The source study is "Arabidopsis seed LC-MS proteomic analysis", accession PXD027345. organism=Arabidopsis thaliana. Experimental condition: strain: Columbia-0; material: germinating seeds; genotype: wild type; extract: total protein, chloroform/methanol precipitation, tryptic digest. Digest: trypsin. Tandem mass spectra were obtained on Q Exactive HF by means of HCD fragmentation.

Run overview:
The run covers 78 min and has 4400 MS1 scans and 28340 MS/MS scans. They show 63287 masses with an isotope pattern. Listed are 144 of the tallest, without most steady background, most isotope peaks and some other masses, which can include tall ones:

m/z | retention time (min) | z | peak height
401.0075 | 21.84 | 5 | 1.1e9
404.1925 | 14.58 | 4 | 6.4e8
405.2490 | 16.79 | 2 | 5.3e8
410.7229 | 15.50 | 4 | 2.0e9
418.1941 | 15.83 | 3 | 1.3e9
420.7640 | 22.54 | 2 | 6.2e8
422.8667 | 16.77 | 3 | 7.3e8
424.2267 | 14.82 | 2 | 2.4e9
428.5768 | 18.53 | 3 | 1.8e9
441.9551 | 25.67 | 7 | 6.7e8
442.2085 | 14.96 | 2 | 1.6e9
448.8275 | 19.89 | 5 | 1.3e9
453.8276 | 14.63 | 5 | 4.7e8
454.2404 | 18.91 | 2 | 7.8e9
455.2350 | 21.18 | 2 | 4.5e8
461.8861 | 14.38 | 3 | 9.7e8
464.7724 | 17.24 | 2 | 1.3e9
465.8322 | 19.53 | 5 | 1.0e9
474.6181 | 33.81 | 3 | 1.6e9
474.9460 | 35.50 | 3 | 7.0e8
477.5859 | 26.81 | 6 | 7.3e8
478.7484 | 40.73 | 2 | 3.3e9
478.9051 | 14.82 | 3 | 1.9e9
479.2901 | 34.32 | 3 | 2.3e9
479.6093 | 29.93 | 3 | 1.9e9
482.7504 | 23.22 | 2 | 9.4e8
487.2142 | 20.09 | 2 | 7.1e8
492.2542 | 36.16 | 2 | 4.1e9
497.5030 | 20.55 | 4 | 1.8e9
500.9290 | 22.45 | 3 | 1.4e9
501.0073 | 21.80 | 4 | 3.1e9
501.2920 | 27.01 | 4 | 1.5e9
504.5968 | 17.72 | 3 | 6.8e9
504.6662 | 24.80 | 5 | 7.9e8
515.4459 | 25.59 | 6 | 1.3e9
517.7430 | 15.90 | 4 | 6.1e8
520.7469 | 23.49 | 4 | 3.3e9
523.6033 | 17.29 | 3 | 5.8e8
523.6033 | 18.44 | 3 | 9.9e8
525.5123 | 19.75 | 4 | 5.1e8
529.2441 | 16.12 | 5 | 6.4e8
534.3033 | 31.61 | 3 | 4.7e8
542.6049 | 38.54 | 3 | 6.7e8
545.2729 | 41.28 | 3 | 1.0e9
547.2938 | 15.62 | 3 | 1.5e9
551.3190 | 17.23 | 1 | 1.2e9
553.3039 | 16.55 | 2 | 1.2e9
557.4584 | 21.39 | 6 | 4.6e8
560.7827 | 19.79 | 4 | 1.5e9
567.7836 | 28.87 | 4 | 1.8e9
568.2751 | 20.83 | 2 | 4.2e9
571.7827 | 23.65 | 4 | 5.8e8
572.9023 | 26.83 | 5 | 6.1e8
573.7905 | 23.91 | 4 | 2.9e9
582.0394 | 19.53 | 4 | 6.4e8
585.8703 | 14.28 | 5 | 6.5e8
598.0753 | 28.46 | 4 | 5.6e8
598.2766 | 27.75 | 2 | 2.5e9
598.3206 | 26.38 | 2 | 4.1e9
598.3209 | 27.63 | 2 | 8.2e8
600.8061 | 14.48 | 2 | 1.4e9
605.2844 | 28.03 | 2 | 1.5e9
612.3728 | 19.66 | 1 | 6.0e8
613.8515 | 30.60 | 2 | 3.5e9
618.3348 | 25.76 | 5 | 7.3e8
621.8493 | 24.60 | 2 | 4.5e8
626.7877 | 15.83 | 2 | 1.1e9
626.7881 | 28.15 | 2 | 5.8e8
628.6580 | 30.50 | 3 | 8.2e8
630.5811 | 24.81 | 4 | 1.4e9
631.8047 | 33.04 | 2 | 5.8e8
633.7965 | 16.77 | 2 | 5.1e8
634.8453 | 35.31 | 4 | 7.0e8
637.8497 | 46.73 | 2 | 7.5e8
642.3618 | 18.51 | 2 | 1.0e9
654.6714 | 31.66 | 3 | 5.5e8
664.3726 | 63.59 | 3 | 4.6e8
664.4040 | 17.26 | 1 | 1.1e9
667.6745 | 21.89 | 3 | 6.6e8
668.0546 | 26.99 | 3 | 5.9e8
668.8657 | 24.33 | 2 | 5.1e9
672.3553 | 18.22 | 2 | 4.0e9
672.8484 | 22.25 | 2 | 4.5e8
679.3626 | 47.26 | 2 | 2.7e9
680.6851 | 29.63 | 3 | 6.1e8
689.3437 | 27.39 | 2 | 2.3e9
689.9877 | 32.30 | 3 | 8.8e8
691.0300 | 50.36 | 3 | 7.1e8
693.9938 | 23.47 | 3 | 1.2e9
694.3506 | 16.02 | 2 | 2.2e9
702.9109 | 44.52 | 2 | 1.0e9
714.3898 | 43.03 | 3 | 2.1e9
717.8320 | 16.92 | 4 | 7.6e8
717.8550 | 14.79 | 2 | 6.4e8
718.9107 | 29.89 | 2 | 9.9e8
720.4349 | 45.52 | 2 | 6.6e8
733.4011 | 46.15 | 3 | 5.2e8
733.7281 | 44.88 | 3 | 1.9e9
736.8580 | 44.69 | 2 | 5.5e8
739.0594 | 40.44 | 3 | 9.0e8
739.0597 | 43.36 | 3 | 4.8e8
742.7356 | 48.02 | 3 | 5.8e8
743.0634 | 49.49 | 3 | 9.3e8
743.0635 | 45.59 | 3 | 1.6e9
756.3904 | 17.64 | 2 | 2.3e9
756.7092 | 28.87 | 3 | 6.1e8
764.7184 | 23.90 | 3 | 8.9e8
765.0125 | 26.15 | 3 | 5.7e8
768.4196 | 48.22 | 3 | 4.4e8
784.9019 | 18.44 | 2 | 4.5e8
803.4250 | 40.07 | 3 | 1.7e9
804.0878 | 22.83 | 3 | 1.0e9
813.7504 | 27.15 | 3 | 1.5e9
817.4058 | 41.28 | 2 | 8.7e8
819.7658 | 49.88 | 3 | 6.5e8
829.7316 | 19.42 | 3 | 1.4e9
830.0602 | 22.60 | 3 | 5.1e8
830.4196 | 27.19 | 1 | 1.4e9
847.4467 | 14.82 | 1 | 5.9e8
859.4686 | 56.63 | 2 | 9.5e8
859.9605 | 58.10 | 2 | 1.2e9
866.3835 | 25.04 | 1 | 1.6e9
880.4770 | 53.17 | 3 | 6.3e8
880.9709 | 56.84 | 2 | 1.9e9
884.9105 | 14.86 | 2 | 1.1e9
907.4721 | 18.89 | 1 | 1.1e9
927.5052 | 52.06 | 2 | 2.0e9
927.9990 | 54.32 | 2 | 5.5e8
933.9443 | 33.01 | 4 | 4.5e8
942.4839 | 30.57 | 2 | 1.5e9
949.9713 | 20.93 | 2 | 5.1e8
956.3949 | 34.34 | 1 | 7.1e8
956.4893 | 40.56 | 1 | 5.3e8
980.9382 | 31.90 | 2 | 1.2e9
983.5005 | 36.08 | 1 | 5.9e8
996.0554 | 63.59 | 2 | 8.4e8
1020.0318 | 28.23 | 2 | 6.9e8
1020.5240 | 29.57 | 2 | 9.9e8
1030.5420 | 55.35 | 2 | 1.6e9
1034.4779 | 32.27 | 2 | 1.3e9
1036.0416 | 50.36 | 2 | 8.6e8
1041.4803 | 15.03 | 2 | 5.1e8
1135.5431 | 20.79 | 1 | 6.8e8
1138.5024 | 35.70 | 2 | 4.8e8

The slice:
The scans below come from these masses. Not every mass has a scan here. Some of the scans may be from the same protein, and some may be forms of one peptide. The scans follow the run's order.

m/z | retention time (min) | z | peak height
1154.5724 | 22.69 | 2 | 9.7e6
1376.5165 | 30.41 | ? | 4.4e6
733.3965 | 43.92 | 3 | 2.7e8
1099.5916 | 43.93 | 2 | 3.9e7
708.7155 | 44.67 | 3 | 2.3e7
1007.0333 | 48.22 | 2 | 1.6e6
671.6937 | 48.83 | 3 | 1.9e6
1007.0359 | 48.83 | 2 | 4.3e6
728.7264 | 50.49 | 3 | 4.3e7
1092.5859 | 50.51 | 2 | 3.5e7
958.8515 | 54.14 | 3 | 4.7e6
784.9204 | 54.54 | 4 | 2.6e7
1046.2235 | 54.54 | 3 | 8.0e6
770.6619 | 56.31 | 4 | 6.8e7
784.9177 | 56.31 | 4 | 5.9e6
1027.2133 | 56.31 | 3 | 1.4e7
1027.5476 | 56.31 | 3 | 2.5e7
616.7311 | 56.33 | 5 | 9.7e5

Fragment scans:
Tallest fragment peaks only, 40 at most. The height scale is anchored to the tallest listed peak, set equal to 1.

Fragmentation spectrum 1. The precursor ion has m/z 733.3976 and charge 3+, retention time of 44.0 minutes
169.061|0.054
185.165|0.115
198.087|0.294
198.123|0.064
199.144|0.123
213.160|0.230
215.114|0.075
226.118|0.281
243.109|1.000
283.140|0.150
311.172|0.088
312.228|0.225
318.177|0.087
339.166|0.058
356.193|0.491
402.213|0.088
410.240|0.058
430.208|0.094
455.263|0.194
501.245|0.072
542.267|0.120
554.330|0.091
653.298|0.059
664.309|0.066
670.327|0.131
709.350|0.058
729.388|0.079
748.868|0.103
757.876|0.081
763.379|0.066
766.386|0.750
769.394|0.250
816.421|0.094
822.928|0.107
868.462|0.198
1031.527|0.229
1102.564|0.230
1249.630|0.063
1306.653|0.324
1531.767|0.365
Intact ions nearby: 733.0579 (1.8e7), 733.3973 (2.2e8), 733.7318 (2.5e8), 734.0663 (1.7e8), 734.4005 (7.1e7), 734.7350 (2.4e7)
Fragment assignments: 318.18 -> y(3) | 542.27 -> y(5) | 670.33 -> y(6) | 769.39 -> y(7) | 868.46 -> y(8) | 1031.53 -> y(9) | 1102.56 -> y(10) | 1249.63 -> y(11) | 1306.65 -> y(12) | 1531.77 -> y(14) | 766.39 -> y(14)(2+) | 822.93 -> y(15)(2+) | 243.11 -> b(2) | 356.19 -> b(3) | 455.26 -> b(4) | 554.33 -> b(5) | 653.30 -> y(6)-NH3 | 709.35 -> y(13)-NH3(2+) | 757.88 -> y(14)-NH3(2+) | 339.17 -> b(3)-NH3 | 215.11 -> a(2) | 185.17 -> internal LV-CO | 198.12 -> internal PQ-CO | 199.14 -> internal VV | 213.16 -> internal LV | 226.12 -> internal PQ | 283.14 -> internal PQG | 312.23 -> internal LVV | 430.21 -> internal PQGF | 501.25 -> internal PQGFA | 664.31 -> internal PQGFAY
Best candidate: (cam)-GQLVVIPQGFAYVVQSHGNK (confidence 70%)

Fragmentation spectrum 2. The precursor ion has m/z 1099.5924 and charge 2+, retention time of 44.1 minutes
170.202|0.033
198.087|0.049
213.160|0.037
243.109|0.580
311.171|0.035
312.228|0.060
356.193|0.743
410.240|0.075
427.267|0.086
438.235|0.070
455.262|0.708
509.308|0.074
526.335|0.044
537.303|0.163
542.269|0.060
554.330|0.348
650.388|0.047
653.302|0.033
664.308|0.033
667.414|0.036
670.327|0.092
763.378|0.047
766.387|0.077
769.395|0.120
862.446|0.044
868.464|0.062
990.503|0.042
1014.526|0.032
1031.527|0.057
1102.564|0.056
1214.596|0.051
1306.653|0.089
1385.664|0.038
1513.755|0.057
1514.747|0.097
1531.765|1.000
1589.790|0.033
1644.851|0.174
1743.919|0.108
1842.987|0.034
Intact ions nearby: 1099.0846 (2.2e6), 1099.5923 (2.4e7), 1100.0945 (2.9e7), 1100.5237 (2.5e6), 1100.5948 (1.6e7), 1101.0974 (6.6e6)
Fragment assignments: 542.27 -> y(5) | 670.33 -> y(6) | 769.40 -> y(7) | 868.46 -> y(8) | 1031.53 -> y(9) | 1102.56 -> y(10) | 1306.65 -> y(12) | 1531.77 -> y(14) | 766.39 -> y(14)(2+) | 1644.85 -> y(15) | 1842.99 -> y(17) | 243.11 -> b(2) | 356.19 -> b(3) | 455.26 -> b(4) | 554.33 -> b(5) | 667.41 -> b(6) | 653.30 -> y(6)-NH3 | 1513.76 -> y(14)-H2O | 1514.75 -> y(14)-NH3 | 438.24 -> b(4)-NH3 | 537.30 -> b(5)-NH3 | 650.39 -> b(6)-NH3 | 427.27 -> a(4) | 526.34 -> a(5) | 213.16 -> internal LV | 312.23 -> internal LVV | 664.31 -> internal PQGFAY
Best candidate: (cam)-GQLVVIPQGFAYVVQSHGNK (confidence 60%)

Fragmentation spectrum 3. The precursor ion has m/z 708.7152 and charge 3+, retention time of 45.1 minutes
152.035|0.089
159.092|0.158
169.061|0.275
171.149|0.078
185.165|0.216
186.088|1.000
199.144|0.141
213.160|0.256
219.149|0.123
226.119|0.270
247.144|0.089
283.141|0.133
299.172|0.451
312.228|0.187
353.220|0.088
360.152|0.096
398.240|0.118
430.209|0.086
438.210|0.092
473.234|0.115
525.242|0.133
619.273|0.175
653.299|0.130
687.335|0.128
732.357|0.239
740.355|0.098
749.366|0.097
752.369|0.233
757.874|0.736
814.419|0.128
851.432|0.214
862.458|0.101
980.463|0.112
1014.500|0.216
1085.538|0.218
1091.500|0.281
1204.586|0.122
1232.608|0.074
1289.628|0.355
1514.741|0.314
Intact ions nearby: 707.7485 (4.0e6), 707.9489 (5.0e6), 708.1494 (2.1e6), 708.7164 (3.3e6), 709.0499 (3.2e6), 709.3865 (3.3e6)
Fragment assignments: 438.21 -> y(4) | 525.24 -> y(5) | 653.30 -> y(6) | 752.37 -> y(7) | 851.43 -> y(8) | 1014.50 -> y(9) | 1085.54 -> y(10) | 1232.61 -> y(11) | 1289.63 -> y(12) | 1514.74 -> y(14) | 757.87 -> y(14)(2+) | 814.42 -> y(15)(2+) | 186.09 -> b(2) | 299.17 -> b(3) | 398.24 -> b(4) | 226.12 -> y(2)-H2O | 283.14 -> y(3)-H2O | 749.37 -> y(14)-NH3(2+) | 169.06 -> b(2)-NH3 | 171.15 -> internal VV-CO | 185.17 -> internal LV-CO | 199.14 -> internal VV | 213.16 -> internal LV | 312.23 -> internal LVV | 430.21 -> internal PQGF
Best candidate: GQLVVIPQGFAYVVQSHGN(-nh3)K (confidence 70%)

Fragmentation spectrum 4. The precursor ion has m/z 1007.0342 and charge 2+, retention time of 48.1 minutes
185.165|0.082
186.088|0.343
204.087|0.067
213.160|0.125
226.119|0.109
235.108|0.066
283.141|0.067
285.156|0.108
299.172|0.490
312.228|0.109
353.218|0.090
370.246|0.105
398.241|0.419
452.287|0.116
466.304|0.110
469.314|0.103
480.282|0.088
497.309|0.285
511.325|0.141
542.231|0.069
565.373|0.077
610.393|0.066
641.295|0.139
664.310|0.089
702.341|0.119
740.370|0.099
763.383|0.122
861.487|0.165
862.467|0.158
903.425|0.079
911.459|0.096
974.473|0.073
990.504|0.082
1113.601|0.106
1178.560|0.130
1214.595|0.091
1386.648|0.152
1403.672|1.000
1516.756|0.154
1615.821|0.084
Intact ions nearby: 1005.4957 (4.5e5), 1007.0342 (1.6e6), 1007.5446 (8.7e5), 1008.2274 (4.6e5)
Fragment assignments: 542.23 -> y(5) | 641.30 -> y(6) | 740.37 -> y(7) | 903.43 -> y(8) | 974.47 -> y(9) | 1178.56 -> y(11) | 1403.67 -> y(13) | 702.34 -> y(13)(2+) | 1516.76 -> y(14) | 1615.82 -> y(15) | 186.09 -> b(2) | 299.17 -> b(3) | 398.24 -> b(4) | 497.31 -> b(5) | 610.39 -> b(6) | 1386.65 -> y(13)-NH3 | 480.28 -> b(5)-NH3 | 370.25 -> a(4) | 469.31 -> a(5) | 185.17 -> internal LV-CO | 213.16 -> internal LV | 226.12 -> internal PQ | 235.11 -> internal AY | 283.14 -> internal PQG | 312.23 -> internal LVV | 664.31 -> internal PQGFAY
Best candidate: GQLVVIPQGFAYVVQSHGN (confidence 99%)

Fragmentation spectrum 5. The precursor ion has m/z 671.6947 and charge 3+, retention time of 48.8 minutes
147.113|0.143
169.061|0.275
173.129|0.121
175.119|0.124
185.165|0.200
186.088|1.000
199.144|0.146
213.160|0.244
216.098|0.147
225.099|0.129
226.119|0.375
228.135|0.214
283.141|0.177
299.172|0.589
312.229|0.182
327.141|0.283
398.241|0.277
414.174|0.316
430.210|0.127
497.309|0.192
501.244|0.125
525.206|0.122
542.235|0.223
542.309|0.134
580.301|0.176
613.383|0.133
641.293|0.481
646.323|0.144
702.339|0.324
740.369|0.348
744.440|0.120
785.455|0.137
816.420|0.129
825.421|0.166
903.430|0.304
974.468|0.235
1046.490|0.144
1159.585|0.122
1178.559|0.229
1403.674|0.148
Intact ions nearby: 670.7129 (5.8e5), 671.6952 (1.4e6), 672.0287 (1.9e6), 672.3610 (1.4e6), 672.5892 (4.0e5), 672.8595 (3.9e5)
The same neutral mass as scan 4, at another charge. Recurring here: scan 4's b(5), y(5), y(7), y(8), y(9), y(11), y(13) and y(13)(2+).
Fragment assignments: 327.14 -> y(3) | 414.17 -> y(4) | 542.24 -> y(5) | 740.37 -> y(7) | 903.43 -> y(8) | 974.47 -> y(9) | 1178.56 -> y(11) | 1403.67 -> y(13) | 702.34 -> y(13)(2+) | 186.09 -> b(2) | 299.17 -> b(3) | 398.24 -> b(4) | 497.31 -> b(5) | 525.21 -> y(5)-NH3 | 169.06 -> b(2)-NH3 | 185.17 -> internal LV-CO | 199.14 -> internal VV | 213.16 -> internal LV | 216.10 -> internal QS | 225.10 -> internal SH | 226.12 -> internal PQ | 228.14 -> internal VQ | 283.14 -> internal PQG | 312.23 -> internal LVV | 430.21 -> internal PQGF | 501.24 -> internal PQGFA
Best candidate: GQLVVIPQGFAYVVQSHGN (confidence 99%)

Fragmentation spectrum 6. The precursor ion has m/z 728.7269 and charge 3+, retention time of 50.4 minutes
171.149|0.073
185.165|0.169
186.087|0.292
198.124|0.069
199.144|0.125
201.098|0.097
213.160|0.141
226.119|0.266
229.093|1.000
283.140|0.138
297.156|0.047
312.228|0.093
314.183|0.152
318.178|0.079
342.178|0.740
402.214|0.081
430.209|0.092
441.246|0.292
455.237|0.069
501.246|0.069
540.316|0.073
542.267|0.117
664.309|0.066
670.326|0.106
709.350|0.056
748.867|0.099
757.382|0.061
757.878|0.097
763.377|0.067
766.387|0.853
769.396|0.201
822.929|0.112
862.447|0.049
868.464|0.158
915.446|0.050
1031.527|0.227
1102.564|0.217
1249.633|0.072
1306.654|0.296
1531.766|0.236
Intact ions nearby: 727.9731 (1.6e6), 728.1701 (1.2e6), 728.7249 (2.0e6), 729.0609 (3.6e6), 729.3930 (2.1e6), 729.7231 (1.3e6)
Fragment assignments: 318.18 -> y(3) | 455.24 -> y(4) | 542.27 -> y(5) | 670.33 -> y(6) | 769.40 -> y(7) | 868.46 -> y(8) | 1031.53 -> y(9) | 1102.56 -> y(10) | 1249.63 -> y(11) | 1306.65 -> y(12) | 1531.77 -> y(14) | 766.39 -> y(14)(2+) | 822.93 -> y(15)(2+) | 229.09 -> b(2) | 342.18 -> b(3) | 441.25 -> b(4) | 540.32 -> b(5) | 709.35 -> y(13)-NH3(2+) | 757.38 -> y(14)-H2O(2+) | 757.88 -> y(14)-NH3(2+) | 201.10 -> a(2) | 314.18 -> a(3) | 171.15 -> internal VV-CO | 185.17 -> internal LV-CO | 186.09 -> internal QG | 198.12 -> internal PQ-CO | 199.14 -> internal VV | 213.16 -> internal LV | 226.12 -> internal PQ | 283.14 -> internal PQG | 312.23 -> internal LVV | 430.21 -> internal PQGF | 501.25 -> internal PQGFA | 664.31 -> internal PQGFAY
Best candidate: (carb)-GQLVVIPQGFAYVVQSHGNK (confidence 85%)

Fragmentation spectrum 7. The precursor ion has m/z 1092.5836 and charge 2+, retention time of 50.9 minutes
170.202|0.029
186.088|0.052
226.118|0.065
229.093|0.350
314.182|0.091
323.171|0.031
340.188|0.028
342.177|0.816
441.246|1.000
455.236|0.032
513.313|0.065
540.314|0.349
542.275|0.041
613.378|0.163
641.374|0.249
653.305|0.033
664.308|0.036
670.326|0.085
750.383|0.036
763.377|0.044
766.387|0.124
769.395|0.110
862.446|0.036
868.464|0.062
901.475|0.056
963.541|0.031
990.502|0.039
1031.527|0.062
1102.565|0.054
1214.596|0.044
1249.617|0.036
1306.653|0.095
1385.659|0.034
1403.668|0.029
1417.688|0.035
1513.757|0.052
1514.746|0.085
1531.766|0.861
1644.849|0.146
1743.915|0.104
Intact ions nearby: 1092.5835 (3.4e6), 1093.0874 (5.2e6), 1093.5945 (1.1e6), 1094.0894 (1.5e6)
Same neutral mass as scan 6, at another charge. Shared peaks include that scan's y(6), y(7), y(8), y(9), y(10), y(12), y(14) and y(14)(2+).
Fragment assignments: 455.24 -> y(4) | 670.33 -> y(6) | 769.40 -> y(7) | 868.46 -> y(8) | 1031.53 -> y(9) | 1102.57 -> y(10) | 1306.65 -> y(12) | 1531.77 -> y(14) | 766.39 -> y(14)(2+) | 1644.85 -> y(15) | 1743.92 -> y(16) | 229.09 -> b(2) | 342.18 -> b(3) | 441.25 -> b(4) | 540.31 -> b(5) | 653.31 -> y(6)-NH3 | 1417.69 -> y(13)-NH3 | 1513.76 -> y(14)-H2O | 1514.75 -> y(14)-NH3 | 314.18 -> a(3) | 186.09 -> internal QG | 226.12 -> internal PQ | 664.31 -> internal PQGFAY
Best candidate: (carb)-GQLVVIPQGFAYVVQSHGNK (confidence 90%)

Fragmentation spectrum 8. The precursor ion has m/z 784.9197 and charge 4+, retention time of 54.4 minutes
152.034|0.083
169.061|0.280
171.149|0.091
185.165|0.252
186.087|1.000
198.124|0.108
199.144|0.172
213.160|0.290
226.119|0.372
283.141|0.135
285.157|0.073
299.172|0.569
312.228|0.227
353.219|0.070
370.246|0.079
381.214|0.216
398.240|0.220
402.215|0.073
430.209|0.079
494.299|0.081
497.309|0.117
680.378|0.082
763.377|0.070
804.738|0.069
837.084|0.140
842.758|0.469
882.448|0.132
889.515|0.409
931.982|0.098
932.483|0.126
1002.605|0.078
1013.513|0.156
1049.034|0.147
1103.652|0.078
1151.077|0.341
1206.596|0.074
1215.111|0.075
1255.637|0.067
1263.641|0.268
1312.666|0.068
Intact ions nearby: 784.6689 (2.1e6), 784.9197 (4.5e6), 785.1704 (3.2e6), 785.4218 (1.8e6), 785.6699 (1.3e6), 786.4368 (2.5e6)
Fragment assignments: nothing assigned
Best candidate: unassigned

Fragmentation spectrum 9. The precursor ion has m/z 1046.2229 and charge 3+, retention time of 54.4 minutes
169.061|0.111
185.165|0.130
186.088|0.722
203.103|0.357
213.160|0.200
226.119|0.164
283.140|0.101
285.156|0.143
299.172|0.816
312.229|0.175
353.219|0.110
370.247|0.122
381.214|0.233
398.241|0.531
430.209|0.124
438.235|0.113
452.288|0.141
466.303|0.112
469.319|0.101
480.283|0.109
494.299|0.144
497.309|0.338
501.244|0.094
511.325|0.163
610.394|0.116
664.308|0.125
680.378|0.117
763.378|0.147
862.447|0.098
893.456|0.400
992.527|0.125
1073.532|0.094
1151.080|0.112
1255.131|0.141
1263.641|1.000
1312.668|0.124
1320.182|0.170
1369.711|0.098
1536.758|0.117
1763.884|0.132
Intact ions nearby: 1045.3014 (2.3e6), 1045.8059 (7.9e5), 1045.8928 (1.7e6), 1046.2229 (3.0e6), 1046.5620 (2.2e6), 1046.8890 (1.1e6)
Fragment assignments: 381.21 -> y(3) | 494.30 -> y(4) | 680.38 -> y(5) | 186.09 -> b(2) | 299.17 -> b(3) | 398.24 -> b(4) | 497.31 -> b(5) | 610.39 -> b(6) | 1255.13 -> y(21)-H2O(2+) | 169.06 -> b(2)-NH3 | 480.28 -> b(5)-NH3 | 1369.71 -> b(24)-H2O(2+) | 370.25 -> a(4) | 185.17 -> internal LV-CO | 213.16 -> internal LV | 226.12 -> internal PQ | 283.14 -> internal PQG | 312.23 -> internal LVV | 430.21 -> internal PQGF | 501.24 -> internal PQGFA | 664.31 -> internal PQGFAY
Best candidate: GQLVVIPQGFAYVVQSHGNK(cm)FEWISFK (confidence 30%)

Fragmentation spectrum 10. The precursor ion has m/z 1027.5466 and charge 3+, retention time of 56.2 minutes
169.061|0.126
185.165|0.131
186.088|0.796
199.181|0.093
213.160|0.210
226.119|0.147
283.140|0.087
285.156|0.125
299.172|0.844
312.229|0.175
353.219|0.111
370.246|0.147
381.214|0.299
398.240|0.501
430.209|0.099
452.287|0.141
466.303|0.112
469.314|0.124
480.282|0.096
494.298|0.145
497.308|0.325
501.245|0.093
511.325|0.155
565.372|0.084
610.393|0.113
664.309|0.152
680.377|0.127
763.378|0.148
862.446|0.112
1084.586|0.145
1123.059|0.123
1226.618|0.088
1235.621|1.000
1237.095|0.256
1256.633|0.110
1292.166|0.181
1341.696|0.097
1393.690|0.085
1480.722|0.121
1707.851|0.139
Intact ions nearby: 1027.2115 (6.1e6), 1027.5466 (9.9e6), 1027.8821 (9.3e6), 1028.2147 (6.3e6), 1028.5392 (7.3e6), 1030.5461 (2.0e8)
Fragment assignments: 381.21 -> y(3) | 494.30 -> y(4) | 680.38 -> y(5) | 1084.59 -> y(8) | 1256.63 -> y(10) | 1393.69 -> y(11) | 1480.72 -> y(12) | 1707.85 -> y(14) | 1123.06 -> y(19)(2+) | 1235.62 -> y(21)(2+) | 1292.17 -> y(22)(2+) | 1341.70 -> y(23)(2+) | 186.09 -> b(2) | 299.17 -> b(3) | 398.24 -> b(4) | 497.31 -> b(5) | 610.39 -> b(6) | 1226.62 -> y(21)-H2O(2+) | 169.06 -> b(2)-NH3 | 480.28 -> b(5)-NH3 | 370.25 -> a(4) | 469.31 -> a(5) | 185.17 -> internal LV-CO | 213.16 -> internal LV | 226.12 -> internal PQ | 283.14 -> internal PQG | 312.23 -> internal LVV | 430.21 -> internal PQGF | 501.25 -> internal PQGFA | 664.31 -> internal PQGFAY
Best candidate: GQLVVIPQGFAYVVQSHGN(deam)KFEWISFK at M+1 (confidence 90%)

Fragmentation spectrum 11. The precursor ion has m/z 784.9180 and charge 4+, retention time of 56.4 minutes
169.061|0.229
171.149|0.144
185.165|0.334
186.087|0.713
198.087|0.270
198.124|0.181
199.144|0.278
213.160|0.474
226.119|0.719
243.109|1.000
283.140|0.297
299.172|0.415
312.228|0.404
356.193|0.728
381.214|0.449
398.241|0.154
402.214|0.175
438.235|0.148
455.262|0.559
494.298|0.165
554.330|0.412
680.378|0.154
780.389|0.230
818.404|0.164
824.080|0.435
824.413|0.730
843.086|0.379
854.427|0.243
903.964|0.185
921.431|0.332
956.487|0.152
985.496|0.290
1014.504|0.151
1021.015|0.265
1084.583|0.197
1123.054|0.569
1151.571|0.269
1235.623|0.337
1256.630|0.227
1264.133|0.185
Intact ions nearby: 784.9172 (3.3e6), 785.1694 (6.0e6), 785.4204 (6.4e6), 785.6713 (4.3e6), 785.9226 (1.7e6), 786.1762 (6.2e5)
Fragment assignments: 381.21 -> y(3) | 494.30 -> y(4) | 680.38 -> y(5) | 956.49 -> y(7) | 1256.63 -> y(9) | 1123.05 -> y(18)(2+) | 1151.57 -> y(19)(2+) | 1264.13 -> y(21)(2+) | 843.09 -> y(21)(3+) | 186.09 -> b(2) | 299.17 -> b(3) | 398.24 -> b(4) | 169.06 -> b(2)-NH3 | 283.14 -> internal PQG | 312.23 -> internal LVV
Best candidate: GQLVVIPQGFAYVVQSHGNK(cm)FEWISFK (confidence 25%)

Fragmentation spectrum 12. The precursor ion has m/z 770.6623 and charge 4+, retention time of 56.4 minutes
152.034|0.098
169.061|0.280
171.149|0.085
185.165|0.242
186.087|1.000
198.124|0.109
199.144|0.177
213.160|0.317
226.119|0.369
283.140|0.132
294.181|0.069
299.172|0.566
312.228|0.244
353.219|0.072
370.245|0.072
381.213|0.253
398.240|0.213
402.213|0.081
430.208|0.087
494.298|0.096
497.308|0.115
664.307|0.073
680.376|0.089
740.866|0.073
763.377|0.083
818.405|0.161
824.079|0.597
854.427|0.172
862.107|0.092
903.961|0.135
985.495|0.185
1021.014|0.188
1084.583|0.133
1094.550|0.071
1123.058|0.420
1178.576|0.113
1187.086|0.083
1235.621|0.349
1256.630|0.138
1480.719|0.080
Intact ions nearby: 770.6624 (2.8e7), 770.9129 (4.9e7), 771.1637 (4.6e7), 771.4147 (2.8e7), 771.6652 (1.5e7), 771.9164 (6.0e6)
Against scan 5, this peptide measures about 1066.56 Da heavier. Shared peaks include scan 5's b(2), b(3), b(4) and b(5). Moved by the same mass, divided by the ion's charge: scan 5's y(4) to 1480.72 (y(12) here), y(13)(2+) to 1235.62 (y(21)(2+) here).
Fragment assignments: 294.18 -> y(2) | 381.21 -> y(3) | 494.30 -> y(4) | 680.38 -> y(5) | 1084.58 -> y(8) | 1256.63 -> y(10) | 1480.72 -> y(12) | 740.87 -> y(12)(2+) | 854.43 -> y(14)(2+) | 903.96 -> y(15)(2+) | 985.50 -> y(16)(2+) | 1021.01 -> y(17)(2+) | 1094.55 -> y(18)(2+) | 1123.06 -> y(19)(2+) | 1187.09 -> y(20)(2+) | 1235.62 -> y(21)(2+) | 824.08 -> y(21)(3+) | 186.09 -> b(2) | 299.17 -> b(3) | 398.24 -> b(4) | 497.31 -> b(5) | 1178.58 -> y(20)-NH3(2+) | 169.06 -> b(2)-NH3 | 370.25 -> a(4) | 171.15 -> internal VV-CO | 185.17 -> internal LV-CO | 198.12 -> internal PQ-CO | 199.14 -> internal VV | 213.16 -> internal LV | 226.12 -> internal PQ | 283.14 -> internal PQG | 312.23 -> internal LVV | 430.21 -> internal PQGF | 664.31 -> internal PQGFAY
Best candidate: GQLVVIPQGFAYVVQSHGN(deam)KFEWISFK (confidence 95%)

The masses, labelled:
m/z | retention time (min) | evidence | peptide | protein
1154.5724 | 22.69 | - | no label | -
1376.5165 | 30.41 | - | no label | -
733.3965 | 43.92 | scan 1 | (cam)-GQLVVIPQGFAYVVQSHGNK (uncertain) | CRC, if the peptide is right
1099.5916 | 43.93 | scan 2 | (cam)-GQLVVIPQGFAYVVQSHGNK (uncertain) | CRC, if the peptide is right
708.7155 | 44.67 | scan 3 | GQLVVIPQGFAYVVQSHGN(-nh3)K (uncertain) | CRC, if the peptide is right
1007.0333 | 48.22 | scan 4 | GQLVVIPQGFAYVVQSHGN | CRC
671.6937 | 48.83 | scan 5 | GQLVVIPQGFAYVVQSHGN | CRC
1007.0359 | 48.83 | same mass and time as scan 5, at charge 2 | GQLVVIPQGFAYVVQSHGN | CRC
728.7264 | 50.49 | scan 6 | (carb)-GQLVVIPQGFAYVVQSHGNK | CRC
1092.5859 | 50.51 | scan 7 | (carb)-GQLVVIPQGFAYVVQSHGNK | CRC
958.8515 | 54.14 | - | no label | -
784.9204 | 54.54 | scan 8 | no label | -
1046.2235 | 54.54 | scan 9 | GQLVVIPQGFAYVVQSHGNK(cm)FEWISFK (only a guess) | CRC, if the peptide is right
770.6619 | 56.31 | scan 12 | GQLVVIPQGFAYVVQSHGN(deam)KFEWISFK | CRC
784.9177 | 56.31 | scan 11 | GQLVVIPQGFAYVVQSHGNK(cm)FEWISFK (only a guess) | CRC, if the peptide is right
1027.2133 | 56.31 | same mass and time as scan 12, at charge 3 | GQLVVIPQGFAYVVQSHGN(deam)KFEWISFK | CRC
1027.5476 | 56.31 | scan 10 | GQLVVIPQGFAYVVQSHGN(deam)KFEWISFK at M+1 | CRC
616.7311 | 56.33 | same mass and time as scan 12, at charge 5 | GQLVVIPQGFAYVVQSHGN(deam)KFEWISFK | CRC

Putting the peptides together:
- Scans 4, 5, 6, 7, 10 and 12: 3 peptides of 12S seed storage protein CRC (CRC, Q96318). These scans cover residues 432-458 of its 524 residues. Scans 1, 2, 3, 9 and 11 may belong here too.